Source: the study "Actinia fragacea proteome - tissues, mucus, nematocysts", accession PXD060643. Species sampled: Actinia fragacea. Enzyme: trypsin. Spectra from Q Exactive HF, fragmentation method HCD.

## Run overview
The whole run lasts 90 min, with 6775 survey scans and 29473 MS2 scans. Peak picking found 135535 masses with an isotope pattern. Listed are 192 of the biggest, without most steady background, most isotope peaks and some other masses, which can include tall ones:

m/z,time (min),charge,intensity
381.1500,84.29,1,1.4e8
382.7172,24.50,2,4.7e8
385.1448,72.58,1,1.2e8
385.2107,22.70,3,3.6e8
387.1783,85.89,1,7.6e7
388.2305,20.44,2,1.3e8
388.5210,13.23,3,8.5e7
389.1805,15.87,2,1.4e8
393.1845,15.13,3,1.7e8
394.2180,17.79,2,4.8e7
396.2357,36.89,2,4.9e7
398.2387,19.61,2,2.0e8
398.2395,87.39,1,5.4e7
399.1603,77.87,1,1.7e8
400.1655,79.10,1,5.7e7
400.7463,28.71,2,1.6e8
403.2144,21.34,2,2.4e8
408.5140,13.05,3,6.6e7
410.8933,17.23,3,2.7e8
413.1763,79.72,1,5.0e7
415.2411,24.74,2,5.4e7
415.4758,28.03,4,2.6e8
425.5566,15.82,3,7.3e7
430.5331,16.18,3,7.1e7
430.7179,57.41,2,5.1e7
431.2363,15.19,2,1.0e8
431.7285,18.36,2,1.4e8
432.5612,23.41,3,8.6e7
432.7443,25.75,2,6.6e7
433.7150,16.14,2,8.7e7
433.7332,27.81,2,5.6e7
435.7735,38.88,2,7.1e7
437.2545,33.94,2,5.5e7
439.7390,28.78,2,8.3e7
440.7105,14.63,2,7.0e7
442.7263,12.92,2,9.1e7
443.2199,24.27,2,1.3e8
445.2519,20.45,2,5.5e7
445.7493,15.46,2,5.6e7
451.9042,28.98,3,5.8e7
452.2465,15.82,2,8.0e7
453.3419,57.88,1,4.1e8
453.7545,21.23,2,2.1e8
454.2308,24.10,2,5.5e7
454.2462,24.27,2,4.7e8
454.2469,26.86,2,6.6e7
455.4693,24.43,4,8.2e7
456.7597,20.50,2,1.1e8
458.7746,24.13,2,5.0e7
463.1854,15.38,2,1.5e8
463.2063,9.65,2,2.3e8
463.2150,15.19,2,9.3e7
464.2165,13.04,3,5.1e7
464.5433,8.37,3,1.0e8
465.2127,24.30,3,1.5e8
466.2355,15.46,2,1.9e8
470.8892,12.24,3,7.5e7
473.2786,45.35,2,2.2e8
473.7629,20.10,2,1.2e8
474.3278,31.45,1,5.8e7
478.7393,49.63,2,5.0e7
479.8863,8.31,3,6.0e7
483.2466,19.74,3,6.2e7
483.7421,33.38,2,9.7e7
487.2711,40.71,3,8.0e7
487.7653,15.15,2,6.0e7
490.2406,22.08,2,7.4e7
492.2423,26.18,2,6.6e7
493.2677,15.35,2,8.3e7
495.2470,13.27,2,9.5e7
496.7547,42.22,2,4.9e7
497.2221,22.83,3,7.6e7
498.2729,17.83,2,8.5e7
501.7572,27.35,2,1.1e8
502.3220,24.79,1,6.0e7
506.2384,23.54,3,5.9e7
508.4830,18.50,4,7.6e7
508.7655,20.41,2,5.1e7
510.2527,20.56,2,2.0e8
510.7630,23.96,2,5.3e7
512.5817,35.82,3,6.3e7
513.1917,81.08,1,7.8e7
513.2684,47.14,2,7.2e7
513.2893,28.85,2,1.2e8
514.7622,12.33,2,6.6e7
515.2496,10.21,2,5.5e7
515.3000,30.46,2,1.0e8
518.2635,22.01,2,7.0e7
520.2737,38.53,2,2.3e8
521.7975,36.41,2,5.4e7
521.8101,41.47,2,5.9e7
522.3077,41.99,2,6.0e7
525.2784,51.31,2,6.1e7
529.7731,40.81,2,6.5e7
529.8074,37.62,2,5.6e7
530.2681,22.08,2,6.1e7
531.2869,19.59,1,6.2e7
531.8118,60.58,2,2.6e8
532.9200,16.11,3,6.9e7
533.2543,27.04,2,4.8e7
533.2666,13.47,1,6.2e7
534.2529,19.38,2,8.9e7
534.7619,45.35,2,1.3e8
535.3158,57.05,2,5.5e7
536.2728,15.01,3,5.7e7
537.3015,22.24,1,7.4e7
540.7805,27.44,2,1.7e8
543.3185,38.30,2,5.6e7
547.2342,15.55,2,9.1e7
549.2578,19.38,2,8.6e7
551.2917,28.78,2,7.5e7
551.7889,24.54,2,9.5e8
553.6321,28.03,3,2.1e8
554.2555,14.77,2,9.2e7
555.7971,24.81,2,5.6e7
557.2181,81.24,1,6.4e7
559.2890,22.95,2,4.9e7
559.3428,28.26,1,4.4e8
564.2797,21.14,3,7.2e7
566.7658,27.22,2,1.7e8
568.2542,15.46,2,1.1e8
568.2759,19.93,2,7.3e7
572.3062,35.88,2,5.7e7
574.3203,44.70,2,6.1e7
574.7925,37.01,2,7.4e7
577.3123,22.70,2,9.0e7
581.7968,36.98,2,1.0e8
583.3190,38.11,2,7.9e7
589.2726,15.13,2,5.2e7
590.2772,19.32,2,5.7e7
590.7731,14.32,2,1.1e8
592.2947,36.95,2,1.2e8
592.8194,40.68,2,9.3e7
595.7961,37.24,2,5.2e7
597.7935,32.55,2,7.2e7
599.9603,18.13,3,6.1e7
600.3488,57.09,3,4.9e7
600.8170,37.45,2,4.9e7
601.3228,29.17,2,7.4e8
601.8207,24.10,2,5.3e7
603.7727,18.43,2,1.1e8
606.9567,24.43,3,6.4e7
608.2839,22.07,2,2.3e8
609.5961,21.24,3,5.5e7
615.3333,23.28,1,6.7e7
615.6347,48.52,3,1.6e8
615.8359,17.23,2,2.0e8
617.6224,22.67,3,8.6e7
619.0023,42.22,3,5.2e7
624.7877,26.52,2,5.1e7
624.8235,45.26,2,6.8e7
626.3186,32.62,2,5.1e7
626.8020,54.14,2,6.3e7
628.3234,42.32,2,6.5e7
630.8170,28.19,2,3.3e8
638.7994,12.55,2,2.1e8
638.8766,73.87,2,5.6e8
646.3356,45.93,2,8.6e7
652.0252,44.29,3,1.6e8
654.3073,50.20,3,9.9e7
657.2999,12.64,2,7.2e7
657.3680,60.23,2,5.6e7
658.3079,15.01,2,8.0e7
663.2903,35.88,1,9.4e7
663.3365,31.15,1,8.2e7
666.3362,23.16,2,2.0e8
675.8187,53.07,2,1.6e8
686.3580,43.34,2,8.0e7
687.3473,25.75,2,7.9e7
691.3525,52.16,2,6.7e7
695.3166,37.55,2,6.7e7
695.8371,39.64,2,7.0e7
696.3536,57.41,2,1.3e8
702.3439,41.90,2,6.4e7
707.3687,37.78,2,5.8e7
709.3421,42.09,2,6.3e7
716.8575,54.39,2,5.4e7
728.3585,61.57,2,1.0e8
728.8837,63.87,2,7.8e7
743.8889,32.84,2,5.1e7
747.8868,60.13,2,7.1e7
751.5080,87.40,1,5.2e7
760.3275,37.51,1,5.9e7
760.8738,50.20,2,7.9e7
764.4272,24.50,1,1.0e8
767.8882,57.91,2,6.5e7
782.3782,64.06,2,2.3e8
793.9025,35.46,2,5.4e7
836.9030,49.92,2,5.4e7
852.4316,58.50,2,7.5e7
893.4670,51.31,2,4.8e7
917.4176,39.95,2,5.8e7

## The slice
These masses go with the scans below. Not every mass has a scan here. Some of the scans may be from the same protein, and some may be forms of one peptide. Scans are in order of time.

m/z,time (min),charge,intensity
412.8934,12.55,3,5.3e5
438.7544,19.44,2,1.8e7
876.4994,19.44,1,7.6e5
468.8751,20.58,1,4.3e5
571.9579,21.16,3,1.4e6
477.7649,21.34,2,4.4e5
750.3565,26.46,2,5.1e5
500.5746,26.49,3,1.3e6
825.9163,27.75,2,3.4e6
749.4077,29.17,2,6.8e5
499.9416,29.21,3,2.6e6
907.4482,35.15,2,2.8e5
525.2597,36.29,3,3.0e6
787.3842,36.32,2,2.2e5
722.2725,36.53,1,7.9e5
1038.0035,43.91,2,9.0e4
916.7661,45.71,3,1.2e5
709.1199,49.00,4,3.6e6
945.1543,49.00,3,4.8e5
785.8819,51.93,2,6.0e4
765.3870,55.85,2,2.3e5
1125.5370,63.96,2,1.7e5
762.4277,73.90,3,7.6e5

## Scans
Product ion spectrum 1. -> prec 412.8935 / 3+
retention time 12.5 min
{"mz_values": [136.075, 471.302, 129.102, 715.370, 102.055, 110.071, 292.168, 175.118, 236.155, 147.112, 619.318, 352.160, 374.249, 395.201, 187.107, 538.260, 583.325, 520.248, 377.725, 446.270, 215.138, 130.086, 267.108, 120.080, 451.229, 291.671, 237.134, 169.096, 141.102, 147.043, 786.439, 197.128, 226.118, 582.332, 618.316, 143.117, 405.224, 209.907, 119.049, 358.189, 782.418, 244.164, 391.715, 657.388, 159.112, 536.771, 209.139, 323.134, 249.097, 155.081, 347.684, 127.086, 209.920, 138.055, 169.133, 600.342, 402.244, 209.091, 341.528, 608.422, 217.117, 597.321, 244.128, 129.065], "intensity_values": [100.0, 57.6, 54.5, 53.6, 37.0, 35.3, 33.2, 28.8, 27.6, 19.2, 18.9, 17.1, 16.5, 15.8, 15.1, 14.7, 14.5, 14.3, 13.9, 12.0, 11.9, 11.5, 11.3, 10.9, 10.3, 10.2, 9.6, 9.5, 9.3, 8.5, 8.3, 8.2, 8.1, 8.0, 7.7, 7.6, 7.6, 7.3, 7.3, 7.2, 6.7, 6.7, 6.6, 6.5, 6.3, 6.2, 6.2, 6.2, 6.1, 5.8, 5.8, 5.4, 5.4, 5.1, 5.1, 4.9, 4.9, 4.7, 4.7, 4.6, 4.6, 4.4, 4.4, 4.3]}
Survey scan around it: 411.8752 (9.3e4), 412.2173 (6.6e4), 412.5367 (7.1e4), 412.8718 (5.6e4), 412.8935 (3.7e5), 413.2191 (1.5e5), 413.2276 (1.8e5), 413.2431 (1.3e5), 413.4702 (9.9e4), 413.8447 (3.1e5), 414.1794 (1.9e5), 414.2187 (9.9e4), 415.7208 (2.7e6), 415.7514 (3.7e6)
Call: DVHVSVEPAKR
Est. probability: 99%
Protein: Filamin-A-like (LOC116305872, A0A6P8IWE9, Actinia tenebrosa)
Peak annotations: 102.055 is immonium E, 110.071 is immonium H, 175.118 is y1, 187.107 is a2, 226.118 is b4^2, 236.155 is y4^2, 291.671 is y5-H2O^2, 341.528 is y9^3, 352.160 is b3, 374.249 is y3, 451.229 is b4, 471.302 is y4, 520.248 is b5-H2O, 538.260 is b5, 582.332 is y5-H2O, 600.342 is y5, 619.318 is b6-H2O, 786.439 is y7

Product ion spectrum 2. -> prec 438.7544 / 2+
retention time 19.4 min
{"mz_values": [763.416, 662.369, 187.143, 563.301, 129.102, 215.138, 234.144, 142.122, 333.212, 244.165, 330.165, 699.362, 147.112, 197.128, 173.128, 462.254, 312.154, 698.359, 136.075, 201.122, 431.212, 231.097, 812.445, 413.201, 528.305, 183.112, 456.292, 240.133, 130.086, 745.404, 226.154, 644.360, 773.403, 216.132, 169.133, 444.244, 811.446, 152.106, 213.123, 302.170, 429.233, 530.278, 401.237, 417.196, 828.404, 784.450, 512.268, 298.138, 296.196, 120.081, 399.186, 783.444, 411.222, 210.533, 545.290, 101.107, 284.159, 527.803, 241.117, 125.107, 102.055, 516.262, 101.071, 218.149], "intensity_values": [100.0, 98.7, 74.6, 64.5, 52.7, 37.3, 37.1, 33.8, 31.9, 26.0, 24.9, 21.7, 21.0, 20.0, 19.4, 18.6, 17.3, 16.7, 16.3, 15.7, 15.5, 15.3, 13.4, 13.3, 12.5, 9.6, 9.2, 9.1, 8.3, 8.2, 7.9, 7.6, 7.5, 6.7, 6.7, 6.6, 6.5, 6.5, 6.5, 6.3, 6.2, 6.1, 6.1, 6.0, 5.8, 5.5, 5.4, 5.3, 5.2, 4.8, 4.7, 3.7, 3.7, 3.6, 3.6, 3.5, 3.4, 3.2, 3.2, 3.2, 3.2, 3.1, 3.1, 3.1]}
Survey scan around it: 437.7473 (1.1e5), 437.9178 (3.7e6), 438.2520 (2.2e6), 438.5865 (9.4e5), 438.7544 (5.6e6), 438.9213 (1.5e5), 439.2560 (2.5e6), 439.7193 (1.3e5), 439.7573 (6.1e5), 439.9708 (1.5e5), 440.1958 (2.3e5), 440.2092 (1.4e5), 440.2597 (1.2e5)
Call: ITVTEVSK
Est. probability: 99%
Protein: Filamin-A-like (LOC116305872, A0A6P8IWE9, Actinia tenebrosa)
Peak annotations: 101.107 is immonium K, 102.055 is immonium E, 129.102 is y1-H2O, 130.086 is y1-NH3, 147.112 is y1, 173.128 is int. TV-CO, 183.112 is int. TV-H2O, 187.143 is a2, 197.128 is b2-H2O, 201.122 is int. TV, 215.138 is b2, 216.132 is y2-H2O, 231.097 is int. TE, 234.144 is y2, 284.159 is int. TVT-H2O, 296.196 is b3-H2O, 302.170 is int. TVT, 312.154 is int. VTE-H2O, 330.165 is int. VTE, 333.212 is y3, 417.196 is int. TEVS, 429.233 is int. VTEV, 431.212 is int. TVTE, 444.244 is y4-H2O, 462.254 is y4, 545.290 is y5-H2O, 563.301 is y5, 644.360 is y6-H2O, 662.369 is y6, 745.404 is y7-H2O, 763.416 is y7

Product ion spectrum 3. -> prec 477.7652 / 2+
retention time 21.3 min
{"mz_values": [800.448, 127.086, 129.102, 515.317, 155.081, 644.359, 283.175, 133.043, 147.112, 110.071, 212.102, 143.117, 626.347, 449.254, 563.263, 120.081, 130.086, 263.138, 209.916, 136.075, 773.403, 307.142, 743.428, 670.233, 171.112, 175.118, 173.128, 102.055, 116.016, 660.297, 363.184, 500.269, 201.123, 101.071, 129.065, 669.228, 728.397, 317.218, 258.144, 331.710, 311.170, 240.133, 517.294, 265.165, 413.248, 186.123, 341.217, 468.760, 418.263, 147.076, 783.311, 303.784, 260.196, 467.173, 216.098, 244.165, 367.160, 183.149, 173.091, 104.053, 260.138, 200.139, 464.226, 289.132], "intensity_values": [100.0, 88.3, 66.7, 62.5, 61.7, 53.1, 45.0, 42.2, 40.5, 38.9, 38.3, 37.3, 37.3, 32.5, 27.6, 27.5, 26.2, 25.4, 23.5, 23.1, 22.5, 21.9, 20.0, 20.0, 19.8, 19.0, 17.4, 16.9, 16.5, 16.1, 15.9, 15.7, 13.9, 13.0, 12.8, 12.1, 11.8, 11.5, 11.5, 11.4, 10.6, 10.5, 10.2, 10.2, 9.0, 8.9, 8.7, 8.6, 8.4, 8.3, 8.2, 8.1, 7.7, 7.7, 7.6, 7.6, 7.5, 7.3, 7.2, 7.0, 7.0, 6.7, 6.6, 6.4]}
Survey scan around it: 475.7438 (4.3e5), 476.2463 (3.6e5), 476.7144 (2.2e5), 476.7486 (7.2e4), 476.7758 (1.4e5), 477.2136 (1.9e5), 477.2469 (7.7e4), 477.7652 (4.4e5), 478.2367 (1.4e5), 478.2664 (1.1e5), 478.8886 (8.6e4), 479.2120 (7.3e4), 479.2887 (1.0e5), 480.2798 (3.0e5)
Call: GPGVEPTGLK
Est. probability: 99%
Protein: Filamin-A-like (LOC116305872, A0A6P8IWE9, Actinia tenebrosa)
Peak annotations: 102.055 is immonium E, 127.086 is a2, 129.102 is y1-H2O, 130.086 is y1-NH3, 143.117 is int. GL-CO, 147.112 is y1, 155.081 is b2, 171.112 is int. GL, 212.102 is b3, 260.196 is y2, 283.175 is a4, 311.170 is b4, 317.218 is y3, 418.263 is y4, 449.254 is y9^2, 468.760 is parent-H2O^2, 515.317 is y5, 626.347 is y6-H2O, 644.359 is y6, 743.428 is y7, 800.448 is y8

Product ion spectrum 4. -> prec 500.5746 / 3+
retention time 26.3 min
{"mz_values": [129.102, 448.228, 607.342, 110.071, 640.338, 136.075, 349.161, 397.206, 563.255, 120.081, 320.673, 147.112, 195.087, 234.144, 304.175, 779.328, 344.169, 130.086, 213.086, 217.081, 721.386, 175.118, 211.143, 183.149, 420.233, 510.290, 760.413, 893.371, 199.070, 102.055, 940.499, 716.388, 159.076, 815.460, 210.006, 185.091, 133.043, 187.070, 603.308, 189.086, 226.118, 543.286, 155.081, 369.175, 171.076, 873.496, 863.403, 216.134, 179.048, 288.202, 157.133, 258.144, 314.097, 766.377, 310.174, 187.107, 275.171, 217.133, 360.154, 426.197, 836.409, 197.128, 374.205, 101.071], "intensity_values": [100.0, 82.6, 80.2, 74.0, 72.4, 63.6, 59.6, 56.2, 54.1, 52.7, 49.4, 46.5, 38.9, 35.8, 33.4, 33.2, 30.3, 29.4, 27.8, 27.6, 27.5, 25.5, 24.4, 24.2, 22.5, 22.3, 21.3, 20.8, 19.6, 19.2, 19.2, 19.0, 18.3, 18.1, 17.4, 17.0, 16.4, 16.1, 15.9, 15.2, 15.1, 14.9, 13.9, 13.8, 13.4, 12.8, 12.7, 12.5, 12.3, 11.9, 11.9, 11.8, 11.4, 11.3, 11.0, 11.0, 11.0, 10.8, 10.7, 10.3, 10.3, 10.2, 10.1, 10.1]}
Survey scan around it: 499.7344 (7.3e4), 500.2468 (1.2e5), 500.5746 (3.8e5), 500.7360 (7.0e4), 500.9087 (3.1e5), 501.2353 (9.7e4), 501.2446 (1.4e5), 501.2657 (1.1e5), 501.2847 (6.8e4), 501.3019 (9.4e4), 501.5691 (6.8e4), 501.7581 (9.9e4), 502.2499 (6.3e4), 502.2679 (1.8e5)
Call: HGPGVDTDNPLYSK
Est. probability: 99%
Protein: Filamin-A-like (LOC116305872, A0A6P8IWE9, Actinia tenebrosa)
Peak annotations: 110.071 is immonium H, 129.102 is y1-H2O, 130.086 is y1-NH3, 136.075 is immonium Y, 147.112 is y1, 155.081 is int. GP, 183.149 is int. PL-CO, 189.086 is int. DT-CO, 195.087 is b2, 199.070 is int. DT-H2O, 211.143 is int. PL, 216.134 is y2-H2O, 217.081 is int. DT, 234.144 is y2, 304.175 is y5^2, 349.161 is b4, 369.175 is int. PGVD, 374.205 is int. PLY, 397.206 is y3, 420.233 is a5, 448.228 is b5, 510.290 is y4, 563.255 is b6, 607.342 is y5, 721.386 is y6, 779.328 is b8, 836.409 is y7, 893.371 is b9

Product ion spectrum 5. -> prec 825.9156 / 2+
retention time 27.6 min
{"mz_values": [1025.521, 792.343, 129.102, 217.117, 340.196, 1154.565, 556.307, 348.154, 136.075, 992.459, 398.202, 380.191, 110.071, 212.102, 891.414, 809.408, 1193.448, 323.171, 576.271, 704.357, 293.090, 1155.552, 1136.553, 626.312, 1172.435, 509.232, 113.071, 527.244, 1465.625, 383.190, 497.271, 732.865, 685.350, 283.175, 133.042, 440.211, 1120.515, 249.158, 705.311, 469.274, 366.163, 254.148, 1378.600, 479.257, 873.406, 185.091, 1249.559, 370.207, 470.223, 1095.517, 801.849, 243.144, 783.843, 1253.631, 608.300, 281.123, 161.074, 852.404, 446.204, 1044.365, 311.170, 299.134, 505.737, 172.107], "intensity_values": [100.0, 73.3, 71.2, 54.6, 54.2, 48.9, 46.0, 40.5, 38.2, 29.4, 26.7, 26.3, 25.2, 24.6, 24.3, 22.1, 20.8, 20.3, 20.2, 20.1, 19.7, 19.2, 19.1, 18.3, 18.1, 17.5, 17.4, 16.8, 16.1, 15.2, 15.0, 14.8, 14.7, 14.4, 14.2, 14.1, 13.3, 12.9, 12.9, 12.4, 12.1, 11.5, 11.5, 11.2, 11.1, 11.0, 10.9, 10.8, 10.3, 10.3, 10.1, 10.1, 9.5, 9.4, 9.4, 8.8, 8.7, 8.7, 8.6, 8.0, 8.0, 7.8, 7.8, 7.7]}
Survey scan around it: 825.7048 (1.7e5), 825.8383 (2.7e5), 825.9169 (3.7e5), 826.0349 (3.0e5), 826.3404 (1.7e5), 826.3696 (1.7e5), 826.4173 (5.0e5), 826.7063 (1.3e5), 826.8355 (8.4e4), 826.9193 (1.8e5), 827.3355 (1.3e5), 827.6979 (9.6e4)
Call: VSGPGVEPSGVEPNKPT
Est. probability: 99%
Protein: Filamin-A-like (LOC116305872, A0A6P8IWE9, Actinia tenebrosa)
Peak annotations: 212.102 is int. GPG, 217.117 is y2, 254.148 is int. PGV, 299.134 is int. SGPG, 311.170 is int. GPGV, 323.171 is b4-H2O, 340.196 is int. PNK, 370.207 is a5, 380.191 is b5-H2O, 383.190 is int. PGVE, 398.202 is b5, 440.211 is int. VEPN, 469.274 is a6, 470.223 is int. PSGVE, 479.257 is b6-H2O, 497.271 is b6, 556.307 is y5, 608.300 is b7-H2O, 626.312 is b7, 685.350 is y6, 704.357 is y14^2, 732.865 is y15^2, 1025.521 is y10, 1136.553 is y11-H2O, 1154.565 is y11, 1253.631 is y12

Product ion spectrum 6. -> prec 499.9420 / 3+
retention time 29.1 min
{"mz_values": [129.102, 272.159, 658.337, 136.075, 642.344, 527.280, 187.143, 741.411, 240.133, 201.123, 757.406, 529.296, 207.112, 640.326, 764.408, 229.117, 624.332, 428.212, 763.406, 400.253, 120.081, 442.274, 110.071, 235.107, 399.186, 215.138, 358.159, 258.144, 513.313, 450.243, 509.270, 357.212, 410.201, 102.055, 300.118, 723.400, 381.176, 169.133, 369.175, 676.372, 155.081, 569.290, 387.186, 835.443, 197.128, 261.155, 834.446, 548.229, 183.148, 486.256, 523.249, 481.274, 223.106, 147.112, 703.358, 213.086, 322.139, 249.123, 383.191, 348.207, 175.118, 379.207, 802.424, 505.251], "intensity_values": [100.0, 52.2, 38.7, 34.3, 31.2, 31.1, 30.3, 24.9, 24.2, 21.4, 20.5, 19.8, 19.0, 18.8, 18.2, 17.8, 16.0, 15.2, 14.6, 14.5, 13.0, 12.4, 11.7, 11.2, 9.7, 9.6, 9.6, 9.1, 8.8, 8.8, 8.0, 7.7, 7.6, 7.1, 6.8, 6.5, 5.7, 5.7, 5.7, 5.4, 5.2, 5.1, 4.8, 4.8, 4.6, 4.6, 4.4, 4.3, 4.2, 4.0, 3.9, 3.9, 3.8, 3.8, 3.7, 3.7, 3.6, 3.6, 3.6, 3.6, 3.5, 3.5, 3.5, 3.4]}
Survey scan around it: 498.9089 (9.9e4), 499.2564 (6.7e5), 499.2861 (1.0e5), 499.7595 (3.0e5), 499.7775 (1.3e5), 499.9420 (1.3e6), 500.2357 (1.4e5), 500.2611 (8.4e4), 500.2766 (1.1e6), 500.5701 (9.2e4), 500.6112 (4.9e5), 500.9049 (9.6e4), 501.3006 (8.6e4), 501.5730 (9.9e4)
Call: TIKPDSVVEEKPGV
Est. probability: 99%
Protein: Filamin-A-like (LOC116305872, A0A6P8IWE9, Actinia tenebrosa)
Peak annotations: 102.055 is immonium E, 187.143 is a2, 197.128 is b2-H2O, 215.138 is b2, 272.159 is y3, 300.118 is int. PDS, 358.159 is int. VEE, 369.175 is int. EEK-H2O, 379.207 is y7^2, 387.186 is int. EEK, 399.186 is int. PDSV, 400.253 is y4, 428.212 is int. KPDS, 486.256 is int. VEEK, 529.296 is y5, 569.290 is y11-H2O^2, 624.332 is b6-H2O, 640.326 is y6-H2O, 642.344 is b6, 658.337 is y6, 723.400 is b7-H2O, 741.411 is b7, 757.406 is y7

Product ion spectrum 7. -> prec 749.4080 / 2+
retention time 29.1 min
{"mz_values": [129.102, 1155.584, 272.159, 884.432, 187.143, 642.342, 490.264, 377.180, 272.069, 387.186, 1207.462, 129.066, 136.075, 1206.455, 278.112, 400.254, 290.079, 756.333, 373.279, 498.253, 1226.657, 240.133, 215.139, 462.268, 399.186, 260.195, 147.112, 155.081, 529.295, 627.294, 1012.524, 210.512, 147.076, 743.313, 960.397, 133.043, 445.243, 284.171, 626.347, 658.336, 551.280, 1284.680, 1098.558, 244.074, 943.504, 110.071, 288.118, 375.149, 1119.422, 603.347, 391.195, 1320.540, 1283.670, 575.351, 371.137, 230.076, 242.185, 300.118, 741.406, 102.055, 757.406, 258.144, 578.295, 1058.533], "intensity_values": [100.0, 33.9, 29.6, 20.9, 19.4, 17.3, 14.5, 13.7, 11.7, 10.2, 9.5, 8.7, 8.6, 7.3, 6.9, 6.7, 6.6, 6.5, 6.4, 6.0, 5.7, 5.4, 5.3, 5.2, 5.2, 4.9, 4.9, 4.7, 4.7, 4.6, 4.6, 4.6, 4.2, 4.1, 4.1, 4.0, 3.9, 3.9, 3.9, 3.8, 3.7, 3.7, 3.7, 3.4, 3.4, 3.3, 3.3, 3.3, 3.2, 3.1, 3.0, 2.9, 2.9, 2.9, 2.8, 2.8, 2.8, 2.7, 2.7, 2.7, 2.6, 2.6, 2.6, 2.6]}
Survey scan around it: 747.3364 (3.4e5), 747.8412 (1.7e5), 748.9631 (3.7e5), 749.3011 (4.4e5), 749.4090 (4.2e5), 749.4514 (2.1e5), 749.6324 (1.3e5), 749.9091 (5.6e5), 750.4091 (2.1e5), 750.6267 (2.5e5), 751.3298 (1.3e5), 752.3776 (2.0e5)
The same neutral mass as scan 6, at another charge and at about the same time. The peaks in common include that scan's b2, b6, b7, y3, y4, y5, y6 and y7.
Call: TIKPDSVVEEKPGV
Est. probability: 99%
Protein: Filamin-A-like (LOC116305872, A0A6P8IWE9, Actinia tenebrosa)
Peak annotations: 102.055 is immonium E, 187.143 is a2, 215.139 is b2, 272.159 is y3, 300.118 is int. PDS, 387.186 is int. EEK, 399.186 is int. PDSV, 400.254 is y4, 498.253 is int. PDSVV, 529.295 is y5, 578.295 is y11^2, 627.294 is int. PDSVVE, 642.342 is b6, 658.336 is y6, 741.406 is b7, 757.406 is y7, 943.504 is y9, 1058.533 is y10, 1098.558 is b10, 1155.584 is y11, 1226.657 is b11, 1283.670 is y12, 1284.680 is y12+i

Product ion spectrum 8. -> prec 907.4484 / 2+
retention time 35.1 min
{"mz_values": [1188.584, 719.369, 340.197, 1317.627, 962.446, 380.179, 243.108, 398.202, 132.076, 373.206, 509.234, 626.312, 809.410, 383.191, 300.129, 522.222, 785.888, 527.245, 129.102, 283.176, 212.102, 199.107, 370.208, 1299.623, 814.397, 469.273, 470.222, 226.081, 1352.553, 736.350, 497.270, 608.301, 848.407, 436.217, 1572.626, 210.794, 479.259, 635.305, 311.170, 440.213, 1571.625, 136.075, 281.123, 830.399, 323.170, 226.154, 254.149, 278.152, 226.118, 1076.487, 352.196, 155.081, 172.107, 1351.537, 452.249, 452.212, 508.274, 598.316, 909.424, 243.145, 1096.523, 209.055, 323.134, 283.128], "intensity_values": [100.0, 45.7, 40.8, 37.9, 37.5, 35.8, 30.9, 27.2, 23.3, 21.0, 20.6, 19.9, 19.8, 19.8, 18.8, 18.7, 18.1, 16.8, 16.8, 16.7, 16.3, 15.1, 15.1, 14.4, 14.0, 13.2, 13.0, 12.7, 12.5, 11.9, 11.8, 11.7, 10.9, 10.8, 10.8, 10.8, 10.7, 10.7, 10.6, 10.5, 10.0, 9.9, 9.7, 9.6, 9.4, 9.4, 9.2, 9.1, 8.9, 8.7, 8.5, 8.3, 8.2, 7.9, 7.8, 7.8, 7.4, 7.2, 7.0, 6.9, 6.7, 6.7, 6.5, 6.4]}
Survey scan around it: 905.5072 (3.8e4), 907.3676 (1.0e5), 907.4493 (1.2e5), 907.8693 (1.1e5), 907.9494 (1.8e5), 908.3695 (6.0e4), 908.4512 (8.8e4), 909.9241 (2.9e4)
Against scan 5, the neutral mass is about 163.07 Da heavier. Shared peaks include scan 5's b5, b6 and b7. Moved by the same mass: that scan's y2 to 380.179 (y3 here), y5 to 719.369 (y6 here), y6 to 848.407 (y7 here), y10 to 1188.584 (y11 here), y11 to 1317.627 (y12 here).
Call: VSGPGVEPSGVEPNKPTY
Est. probability: 99%
Protein: Filamin-A-like (LOC116305872, A0A6P8IWE9, Actinia tenebrosa)
Peak annotations: 136.075 is immonium Y, 212.102 is int. GPG, 226.118 is b3-H2O, 254.149 is int. PGV, 283.128 is y2, 311.170 is int. GPGV, 323.170 is b4-H2O, 340.197 is int. PNK, 370.208 is a5, 380.179 is y3, 383.191 is int. PGVE, 398.202 is b5, 440.213 is int. VEPN, 469.273 is a6, 470.222 is int. PSGVE, 479.259 is b6-H2O, 497.270 is b6, 508.274 is y4, 598.316 is a7, 608.301 is b7-H2O, 626.312 is b7, 719.369 is y6, 785.888 is y15^2, 814.397 is y16^2, 830.399 is y7-H2O, 848.407 is y7, 1188.584 is y11, 1299.623 is y12-H2O, 1317.627 is y12

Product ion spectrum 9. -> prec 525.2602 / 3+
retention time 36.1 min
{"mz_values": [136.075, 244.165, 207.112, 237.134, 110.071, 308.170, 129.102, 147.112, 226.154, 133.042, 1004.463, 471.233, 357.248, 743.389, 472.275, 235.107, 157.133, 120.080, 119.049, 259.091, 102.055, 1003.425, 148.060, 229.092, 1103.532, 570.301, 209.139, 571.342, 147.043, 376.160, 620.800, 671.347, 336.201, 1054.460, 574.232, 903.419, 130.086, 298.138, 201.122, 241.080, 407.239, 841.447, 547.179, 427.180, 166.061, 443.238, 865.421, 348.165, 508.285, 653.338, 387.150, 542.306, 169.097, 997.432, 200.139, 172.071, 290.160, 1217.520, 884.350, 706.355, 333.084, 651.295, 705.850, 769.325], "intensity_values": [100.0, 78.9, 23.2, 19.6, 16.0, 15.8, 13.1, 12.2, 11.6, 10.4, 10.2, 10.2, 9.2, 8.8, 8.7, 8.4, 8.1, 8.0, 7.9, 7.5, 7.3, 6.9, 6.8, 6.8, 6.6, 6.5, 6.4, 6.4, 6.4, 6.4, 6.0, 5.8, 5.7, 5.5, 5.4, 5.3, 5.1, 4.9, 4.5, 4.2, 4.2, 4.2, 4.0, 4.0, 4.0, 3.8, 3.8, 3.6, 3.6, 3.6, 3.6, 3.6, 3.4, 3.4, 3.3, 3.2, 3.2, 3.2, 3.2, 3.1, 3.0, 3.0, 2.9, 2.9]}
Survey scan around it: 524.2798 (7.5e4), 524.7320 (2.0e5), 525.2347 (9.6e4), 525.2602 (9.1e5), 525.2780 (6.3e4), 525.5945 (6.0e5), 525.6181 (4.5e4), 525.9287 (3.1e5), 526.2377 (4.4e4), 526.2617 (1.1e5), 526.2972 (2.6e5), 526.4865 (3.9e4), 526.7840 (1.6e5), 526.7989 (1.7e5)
Call: YAVHVTC(cam)GDVDIPK
Est. probability: 99%
Protein: Filamin-A-like (LOC116305872, A0A6P8IWE9, Actinia tenebrosa)
Peak annotations: 110.071 is immonium H, 129.102 is y1-H2O, 130.086 is y1-NH3, 133.042 is immonium C(cam), 136.075 is immonium Y, 147.112 is y1, 201.122 is int. VT, 207.112 is a2, 209.139 is int. VH-CO, 226.154 is y2-H2O, 235.107 is b2, 237.134 is int. VH, 244.165 is y2, 308.170 is int. AVH, 333.084 is int. C(cam)GD, 336.201 is int. VHV, 357.248 is y3, 387.150 is int. GDVD, 407.239 is int. AVHV, 443.238 is a4, 471.233 is b4, 472.275 is y4, 542.306 is a5, 570.301 is b5, 571.342 is y5, 620.800 is y11^2, 653.338 is b6-H2O, 671.347 is b6, 705.850 is y13^2, 706.355 is y13^2+i, 743.389 is y7, 903.419 is y8, 1003.425 is b9, 1004.463 is y9, 1103.532 is y10, 1217.520 is b11

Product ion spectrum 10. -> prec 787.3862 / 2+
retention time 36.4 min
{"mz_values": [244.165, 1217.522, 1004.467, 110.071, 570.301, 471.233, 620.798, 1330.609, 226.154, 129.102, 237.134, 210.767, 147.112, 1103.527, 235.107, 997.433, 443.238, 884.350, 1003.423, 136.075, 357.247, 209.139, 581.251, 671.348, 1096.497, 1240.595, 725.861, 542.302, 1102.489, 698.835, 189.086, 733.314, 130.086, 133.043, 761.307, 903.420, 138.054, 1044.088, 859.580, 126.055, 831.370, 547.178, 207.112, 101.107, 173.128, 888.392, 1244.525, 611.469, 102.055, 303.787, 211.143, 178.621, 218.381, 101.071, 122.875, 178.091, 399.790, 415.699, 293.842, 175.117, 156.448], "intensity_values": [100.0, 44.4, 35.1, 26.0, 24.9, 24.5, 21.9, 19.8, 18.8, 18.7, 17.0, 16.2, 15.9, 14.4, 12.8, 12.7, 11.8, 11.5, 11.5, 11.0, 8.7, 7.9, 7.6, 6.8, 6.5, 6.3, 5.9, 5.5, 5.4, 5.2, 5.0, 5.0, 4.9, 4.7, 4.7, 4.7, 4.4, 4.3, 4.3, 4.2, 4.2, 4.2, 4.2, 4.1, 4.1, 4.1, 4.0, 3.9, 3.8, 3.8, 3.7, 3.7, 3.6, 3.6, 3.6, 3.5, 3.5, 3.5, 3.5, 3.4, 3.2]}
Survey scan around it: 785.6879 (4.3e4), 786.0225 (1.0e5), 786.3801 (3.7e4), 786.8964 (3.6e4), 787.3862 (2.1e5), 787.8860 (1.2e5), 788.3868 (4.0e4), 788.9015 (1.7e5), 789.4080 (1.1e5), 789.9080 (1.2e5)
Same neutral mass as scan 9, at another charge and at about the same time. Recurring here: scan 9's b11, y1, y2, y3, y8, y9, y10 and y11^2.
Call: YAVHVTC(cam)GDVDIPK
Est. probability: 99%
Protein: Filamin-A-like (LOC116305872, A0A6P8IWE9, Actinia tenebrosa)
Peak annotations: 101.107 is immonium K, 110.071 is immonium H, 129.102 is y1-H2O, 130.086 is y1-NH3, 133.043 is immonium C(cam), 136.075 is immonium Y, 147.112 is y1, 207.112 is a2, 209.139 is int. VH-CO, 211.143 is int. IP, 226.154 is y2-H2O, 235.107 is b2, 237.134 is int. VH, 244.165 is y2, 357.247 is y3, 443.238 is a4, 471.233 is b4, 542.302 is a5, 570.301 is b5, 620.798 is y11^2, 671.348 is b6, 831.370 is b7, 888.392 is b8, 903.420 is y8, 1003.423 is b9, 1004.467 is y9, 1102.489 is b10, 1103.527 is y10, 1217.522 is b11, 1240.595 is y11, 1330.609 is b12

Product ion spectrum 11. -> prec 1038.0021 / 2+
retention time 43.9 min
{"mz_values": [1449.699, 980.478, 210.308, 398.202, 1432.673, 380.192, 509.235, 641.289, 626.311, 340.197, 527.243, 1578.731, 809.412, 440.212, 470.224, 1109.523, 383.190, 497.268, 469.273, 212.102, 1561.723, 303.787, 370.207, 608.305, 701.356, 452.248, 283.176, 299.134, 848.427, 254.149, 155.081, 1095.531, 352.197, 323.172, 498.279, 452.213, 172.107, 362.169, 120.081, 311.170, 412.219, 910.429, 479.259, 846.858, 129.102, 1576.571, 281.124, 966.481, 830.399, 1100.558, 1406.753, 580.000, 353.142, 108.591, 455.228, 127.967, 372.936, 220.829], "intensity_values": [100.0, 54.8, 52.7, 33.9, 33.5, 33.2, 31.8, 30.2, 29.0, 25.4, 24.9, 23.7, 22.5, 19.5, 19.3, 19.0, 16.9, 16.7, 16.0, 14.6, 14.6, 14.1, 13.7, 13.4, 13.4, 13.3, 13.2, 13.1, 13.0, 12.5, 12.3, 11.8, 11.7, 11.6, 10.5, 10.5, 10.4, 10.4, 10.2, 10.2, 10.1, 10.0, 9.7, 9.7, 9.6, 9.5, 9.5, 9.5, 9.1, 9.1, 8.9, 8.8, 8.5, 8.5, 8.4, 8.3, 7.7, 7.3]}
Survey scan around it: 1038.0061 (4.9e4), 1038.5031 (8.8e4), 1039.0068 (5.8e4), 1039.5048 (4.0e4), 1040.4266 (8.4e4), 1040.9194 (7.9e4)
Compared with scan 8, this peptide measures about 261.11 Da heavier. The peaks in common include that scan's b5, b6 and b7. Shifted by that mass: that scan's y3 to 641.289 (y5 here), y6 to 980.478 (y8 here), y7 to 1109.523 (y9 here), y11 to 1449.699 (y13 here), y12 to 1578.731 (y14 here).
Call: VSGPGVEPSGVEPNKPTYFN
Est. probability: 90%
Protein: Filamin-A-like (LOC116305872, A0A6P8IWE9, Actinia tenebrosa)
Peak annotations: 120.081 is immonium F, 155.081 is int. GP, 212.102 is int. PN, 254.149 is int. PGV, 299.134 is int. SGPG, 311.170 is int. GPGV, 323.172 is b4-H2O, 340.197 is int. PNK, 362.169 is int. PTY, 370.207 is a5, 380.192 is b5-H2O, 383.190 is int. PGVE, 398.202 is b5, 440.212 is int. VEPN, 469.273 is a6, 470.224 is int. PSGVE, 479.259 is b6-H2O, 497.268 is b6, 509.235 is int. PTYF, 608.305 is b7-H2O, 626.311 is b7, 641.289 is y5, 701.356 is int. PNKPTY, 830.399 is y15-H2O^2, 966.481 is b11, 980.478 is y8, 1095.531 is b12, 1109.523 is y9, 1432.673 is y13-NH3, 1449.699 is y13, 1561.723 is y14-NH3, 1578.731 is y14

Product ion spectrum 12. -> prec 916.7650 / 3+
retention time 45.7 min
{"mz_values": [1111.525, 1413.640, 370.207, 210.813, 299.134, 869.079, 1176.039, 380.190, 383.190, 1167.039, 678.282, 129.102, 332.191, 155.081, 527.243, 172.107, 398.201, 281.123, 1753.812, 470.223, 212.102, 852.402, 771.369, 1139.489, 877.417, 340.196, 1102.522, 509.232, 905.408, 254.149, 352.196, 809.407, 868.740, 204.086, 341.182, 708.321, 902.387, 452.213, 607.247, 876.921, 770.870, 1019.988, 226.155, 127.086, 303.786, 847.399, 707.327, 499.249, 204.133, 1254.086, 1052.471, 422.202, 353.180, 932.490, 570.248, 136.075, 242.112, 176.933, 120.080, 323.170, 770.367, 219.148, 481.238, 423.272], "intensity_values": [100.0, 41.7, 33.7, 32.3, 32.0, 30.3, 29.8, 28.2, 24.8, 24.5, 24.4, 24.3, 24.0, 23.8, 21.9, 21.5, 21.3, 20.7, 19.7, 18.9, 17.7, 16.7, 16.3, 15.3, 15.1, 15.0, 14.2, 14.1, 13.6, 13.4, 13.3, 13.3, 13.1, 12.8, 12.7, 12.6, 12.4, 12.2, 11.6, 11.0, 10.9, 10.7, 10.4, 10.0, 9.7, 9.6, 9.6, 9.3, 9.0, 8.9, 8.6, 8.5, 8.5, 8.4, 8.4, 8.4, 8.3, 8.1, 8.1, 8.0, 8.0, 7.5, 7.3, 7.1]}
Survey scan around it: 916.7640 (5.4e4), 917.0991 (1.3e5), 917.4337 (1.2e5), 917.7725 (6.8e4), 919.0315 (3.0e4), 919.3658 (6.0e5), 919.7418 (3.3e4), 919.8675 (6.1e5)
Call: SGPGVEPSGVEPNKPTYFNIAC(cam)DGAGK
Est. probability: 99%
Protein: Filamin-A-like (LOC116305872, A0A6P8IWE9, Actinia tenebrosa)
Peak annotations: 120.080 is immonium F, 127.086 is int. GP-CO, 129.102 is y1-H2O, 136.075 is immonium Y, 155.081 is int. GP, 204.133 is y2, 212.102 is int. PN, 226.155 is int. KP, 242.112 is b3, 254.149 is int. PGV, 281.123 is b4-H2O, 299.134 is b4, 332.191 is y4, 340.196 is int. PNK, 341.182 is int. PSGV, 370.207 is a5, 380.190 is b5-H2O, 383.190 is int. PGVE, 398.201 is b5, 470.223 is int. PSGVE, 499.249 is a6, 509.232 is b6-H2O, 527.243 is b6, 607.247 is y6, 678.282 is y7, 707.327 is y13^2, 771.369 is y14^2, 876.921 is y16^2, 877.417 is y16^2+i, 905.408 is y9, 1052.471 is y10, 1102.522 is y21-H2O^2, 1111.525 is y21^2, 1167.039 is y22-H2O^2, 1176.039 is y22^2, 1254.086 is y24^2, 1413.640 is y13

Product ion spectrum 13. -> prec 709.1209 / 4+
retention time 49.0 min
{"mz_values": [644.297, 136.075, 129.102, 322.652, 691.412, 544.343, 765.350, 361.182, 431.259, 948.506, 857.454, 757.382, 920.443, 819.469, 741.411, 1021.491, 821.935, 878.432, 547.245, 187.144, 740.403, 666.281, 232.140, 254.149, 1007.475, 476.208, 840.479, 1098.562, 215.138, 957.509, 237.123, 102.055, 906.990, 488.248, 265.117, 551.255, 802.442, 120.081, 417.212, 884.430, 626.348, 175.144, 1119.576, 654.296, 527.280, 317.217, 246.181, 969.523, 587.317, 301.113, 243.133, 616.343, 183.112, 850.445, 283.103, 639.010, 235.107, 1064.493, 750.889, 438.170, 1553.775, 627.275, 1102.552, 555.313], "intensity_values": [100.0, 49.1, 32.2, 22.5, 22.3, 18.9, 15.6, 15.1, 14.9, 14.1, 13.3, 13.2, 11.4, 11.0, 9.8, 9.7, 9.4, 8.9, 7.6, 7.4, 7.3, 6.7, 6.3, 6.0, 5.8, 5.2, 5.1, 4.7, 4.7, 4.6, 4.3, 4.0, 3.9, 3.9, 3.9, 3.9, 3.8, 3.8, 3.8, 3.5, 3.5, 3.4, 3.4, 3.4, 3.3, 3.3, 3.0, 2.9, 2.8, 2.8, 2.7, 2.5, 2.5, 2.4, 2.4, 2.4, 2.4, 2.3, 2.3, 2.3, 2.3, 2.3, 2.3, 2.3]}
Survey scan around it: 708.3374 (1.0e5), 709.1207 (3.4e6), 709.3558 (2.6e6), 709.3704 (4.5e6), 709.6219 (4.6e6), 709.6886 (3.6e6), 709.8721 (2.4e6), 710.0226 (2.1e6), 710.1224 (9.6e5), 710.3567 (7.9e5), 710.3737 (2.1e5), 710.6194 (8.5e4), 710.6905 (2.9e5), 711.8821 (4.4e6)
Against scan 7, the neutral mass is about 1335.65 Da heavier. Recurring here: scan 7's b2, b7 and b10.
Call: TIKPDSVVEEKPGVYAVTYLPADEGR
Est. probability: 99%
Protein: Filamin-A-like (LOC116305872, A0A6P8IWE9, Actinia tenebrosa)
Peak annotations: 102.055 is immonium E, 136.075 is immonium Y, 187.144 is a2, 215.138 is b2, 232.140 is y2, 235.107 is int. YA, 237.123 is int. TY-CO, 254.149 is int. PGV, 265.117 is int. TY, 322.652 is y6^2, 361.182 is y3, 417.212 is int. PGVY, 476.208 is y4, 488.248 is int. PGVYA, 547.245 is y5, 555.313 is b5, 587.317 is int. PGVYAV, 627.275 is y6-NH3, 644.297 is y6, 740.403 is b14^2, 741.411 is b7, 757.382 is y7, 821.935 is b15^2, 840.479 is b8, 857.454 is b16^2, 906.990 is b17^2, 920.443 is y8, 948.506 is b18-H2O^2, 957.509 is b18^2, 969.523 is b9, 1021.491 is y9, 1098.562 is b10, 1102.552 is y10-H2O

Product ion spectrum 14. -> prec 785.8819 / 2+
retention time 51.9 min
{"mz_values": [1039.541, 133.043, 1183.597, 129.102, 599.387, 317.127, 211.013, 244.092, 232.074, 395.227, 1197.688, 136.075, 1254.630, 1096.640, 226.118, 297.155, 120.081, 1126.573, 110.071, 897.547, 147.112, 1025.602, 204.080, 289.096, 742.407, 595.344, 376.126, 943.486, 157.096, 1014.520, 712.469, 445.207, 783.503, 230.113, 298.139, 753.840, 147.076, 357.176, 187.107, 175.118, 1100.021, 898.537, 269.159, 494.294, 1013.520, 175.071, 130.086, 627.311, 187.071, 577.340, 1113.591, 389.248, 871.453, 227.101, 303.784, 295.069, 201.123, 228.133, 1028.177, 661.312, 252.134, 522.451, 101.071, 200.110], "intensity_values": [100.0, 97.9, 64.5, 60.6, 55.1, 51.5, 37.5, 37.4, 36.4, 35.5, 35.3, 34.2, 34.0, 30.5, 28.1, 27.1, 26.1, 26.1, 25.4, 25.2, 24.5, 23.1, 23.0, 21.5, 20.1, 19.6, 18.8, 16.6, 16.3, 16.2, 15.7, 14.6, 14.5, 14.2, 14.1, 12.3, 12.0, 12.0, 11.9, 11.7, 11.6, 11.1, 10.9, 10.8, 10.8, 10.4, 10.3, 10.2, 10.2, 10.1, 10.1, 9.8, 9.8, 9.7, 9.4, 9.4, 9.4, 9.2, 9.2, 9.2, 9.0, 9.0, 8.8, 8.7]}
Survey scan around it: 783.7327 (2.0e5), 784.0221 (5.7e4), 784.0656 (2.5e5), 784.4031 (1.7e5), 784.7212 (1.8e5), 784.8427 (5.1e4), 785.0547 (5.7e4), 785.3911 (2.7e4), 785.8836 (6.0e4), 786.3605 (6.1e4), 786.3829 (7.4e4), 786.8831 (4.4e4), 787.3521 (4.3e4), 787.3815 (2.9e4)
Call: GVC(cam)AGSPAEFTVFTK
Est. probability: 99%
Protein: Filamin-A-like (LOC116305872, A0A6P8IWE9, Actinia tenebrosa)
Peak annotations: 120.081 is immonium F, 129.102 is a2, 130.086 is y1-NH3, 133.043 is immonium C(cam), 147.112 is y1, 157.096 is b2, 289.096 is int. C(cam)AG, 298.139 is int. PAE, 317.127 is b3, 376.126 is int. C(cam)AGS, 395.227 is y3, 445.207 is int. PAEF, 494.294 is y4, 595.344 is y5, 742.407 is y6, 871.453 is y7, 1039.541 is y9, 1126.573 is y10, 1183.597 is y11, 1254.630 is y12

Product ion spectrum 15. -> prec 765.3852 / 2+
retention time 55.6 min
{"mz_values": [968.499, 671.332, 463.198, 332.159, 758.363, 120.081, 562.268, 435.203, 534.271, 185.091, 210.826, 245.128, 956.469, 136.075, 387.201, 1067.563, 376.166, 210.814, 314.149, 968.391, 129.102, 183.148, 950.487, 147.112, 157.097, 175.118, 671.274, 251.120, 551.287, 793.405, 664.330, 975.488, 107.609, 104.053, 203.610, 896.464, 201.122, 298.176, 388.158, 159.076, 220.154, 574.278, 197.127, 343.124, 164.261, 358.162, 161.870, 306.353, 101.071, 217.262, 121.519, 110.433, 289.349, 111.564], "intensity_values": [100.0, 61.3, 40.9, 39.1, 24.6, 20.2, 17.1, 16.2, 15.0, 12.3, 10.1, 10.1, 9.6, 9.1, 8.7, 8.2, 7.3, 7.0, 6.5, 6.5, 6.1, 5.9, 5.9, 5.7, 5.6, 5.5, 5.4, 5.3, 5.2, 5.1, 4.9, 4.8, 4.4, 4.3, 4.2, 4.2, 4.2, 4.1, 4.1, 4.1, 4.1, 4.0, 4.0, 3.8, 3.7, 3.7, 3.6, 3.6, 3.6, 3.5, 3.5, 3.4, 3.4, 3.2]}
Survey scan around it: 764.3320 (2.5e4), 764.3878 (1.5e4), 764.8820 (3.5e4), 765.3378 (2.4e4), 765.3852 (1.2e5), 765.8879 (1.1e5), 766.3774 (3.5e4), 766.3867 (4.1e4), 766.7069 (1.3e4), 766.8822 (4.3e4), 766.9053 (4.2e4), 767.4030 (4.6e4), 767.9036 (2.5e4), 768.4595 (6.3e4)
Call: SPFMVPISPPGDASK
Est. probability: 99%
Protein: Filamin-A-like (LOC116305872, A0A6P8IWE9, Actinia tenebrosa)
Peak annotations: 104.053 is immonium M, 120.081 is immonium F, 129.102 is y1-H2O, 147.112 is y1, 157.097 is a2, 159.076 is int. AS, 185.091 is b2, 197.127 is int. VP, 201.122 is int. IS, 245.128 is int. PF, 298.176 is int. PIS, 314.149 is b3-H2O, 332.159 is b3, 376.166 is int. PFM, 435.203 is a4, 463.198 is b4, 534.271 is a5, 562.268 is b5, 574.278 is y6, 664.330 is y13-H2O^2, 671.332 is y7, 758.363 is y8, 950.487 is y10-H2O, 968.499 is y10, 1067.563 is y11

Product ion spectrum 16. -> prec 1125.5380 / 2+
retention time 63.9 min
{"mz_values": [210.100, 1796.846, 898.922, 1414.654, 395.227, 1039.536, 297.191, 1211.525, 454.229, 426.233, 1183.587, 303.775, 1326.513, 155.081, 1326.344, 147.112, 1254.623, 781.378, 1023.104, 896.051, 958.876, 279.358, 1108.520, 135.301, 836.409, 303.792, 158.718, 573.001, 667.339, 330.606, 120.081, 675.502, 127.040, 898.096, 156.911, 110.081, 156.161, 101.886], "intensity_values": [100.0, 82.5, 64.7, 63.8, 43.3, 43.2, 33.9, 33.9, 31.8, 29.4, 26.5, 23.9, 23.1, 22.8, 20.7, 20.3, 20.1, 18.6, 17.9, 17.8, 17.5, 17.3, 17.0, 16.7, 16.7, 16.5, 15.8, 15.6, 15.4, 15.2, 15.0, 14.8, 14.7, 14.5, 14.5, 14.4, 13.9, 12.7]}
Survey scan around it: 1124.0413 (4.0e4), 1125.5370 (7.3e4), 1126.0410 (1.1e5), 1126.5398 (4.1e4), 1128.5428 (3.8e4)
Compared with scan 14, this peptide measures about 679.31 Da heavier. Shared peaks include scan 14's y1, y3, y9, y11 and y12. Moved by the same mass: that scan's b2 to 836.409 (b9 here).
Call: GPGLEPEGVC(cam)AGSPAEFTVFTK
Est. probability: 90%
Protein: Filamin-A-like (LOC116305872, A0A6P8IWE9, Actinia tenebrosa)
Peak annotations: 120.081 is immonium F, 147.112 is y1, 155.081 is b2, 395.227 is y3, 426.233 is a5, 454.229 is b5, 836.409 is b9, 898.922 is y17^2, 1039.536 is y9, 1183.587 is y11, 1211.525 is b13, 1254.623 is y12, 1414.654 is y13, 1796.846 is y17

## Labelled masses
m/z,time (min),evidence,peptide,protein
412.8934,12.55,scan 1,DVHVSVEPAKR,Filamin-A-like (A0A6P8IWE9)
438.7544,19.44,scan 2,ITVTEVSK,Filamin-A-like (A0A6P8IWE9)
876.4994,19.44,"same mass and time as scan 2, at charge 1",ITVTEVSK,Filamin-A-like (A0A6P8IWE9)
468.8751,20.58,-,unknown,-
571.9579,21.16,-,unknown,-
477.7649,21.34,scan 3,GPGVEPTGLK,Filamin-A-like (A0A6P8IWE9)
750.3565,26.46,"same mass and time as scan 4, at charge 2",HGPGVDTDNPLYSK,Filamin-A-like (A0A6P8IWE9)
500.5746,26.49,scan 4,HGPGVDTDNPLYSK,Filamin-A-like (A0A6P8IWE9)
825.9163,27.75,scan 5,VSGPGVEPSGVEPNKPT,Filamin-A-like (A0A6P8IWE9)
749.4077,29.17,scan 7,TIKPDSVVEEKPGV,Filamin-A-like (A0A6P8IWE9)
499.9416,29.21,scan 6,TIKPDSVVEEKPGV,Filamin-A-like (A0A6P8IWE9)
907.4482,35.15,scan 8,VSGPGVEPSGVEPNKPTY,Filamin-A-like (A0A6P8IWE9)
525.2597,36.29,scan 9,YAVHVTC(cam)GDVDIPK,Filamin-A-like (A0A6P8IWE9)
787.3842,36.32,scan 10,YAVHVTC(cam)GDVDIPK,Filamin-A-like (A0A6P8IWE9)
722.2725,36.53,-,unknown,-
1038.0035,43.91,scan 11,VSGPGVEPSGVEPNKPTYFN,Filamin-A-like (A0A6P8IWE9)
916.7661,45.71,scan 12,SGPGVEPSGVEPNKPTYFNIAC(cam)DGAGK,Filamin-A-like (A0A6P8IWE9)
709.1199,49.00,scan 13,TIKPDSVVEEKPGVYAVTYLPADEGR,Filamin-A-like (A0A6P8IWE9)
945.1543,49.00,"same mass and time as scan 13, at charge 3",TIKPDSVVEEKPGVYAVTYLPADEGR,Filamin-A-like (A0A6P8IWE9)
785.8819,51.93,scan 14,GVC(cam)AGSPAEFTVFTK,Filamin-A-like (A0A6P8IWE9)
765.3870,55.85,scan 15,SPFMVPISPPGDASK,Filamin-A-like (A0A6P8IWE9)
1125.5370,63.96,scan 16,GPGLEPEGVC(cam)AGSPAEFTVFTK,Filamin-A-like (A0A6P8IWE9)
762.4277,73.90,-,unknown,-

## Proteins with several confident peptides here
- Scans 1, 2, 3, 4, 5, 6, 7, 8, 9, 10, 11, 12, 13, 14, 15 and 16: 14 peptides of Filamin-A-like (LOC116305872, A0A6P8IWE9, Actinia tenebrosa). These scans cover residues 471-480, 627-655, 660-681, 943-970, 972-982, 990-997, 1232-1245 and 1273-1298 of its 2923 residues.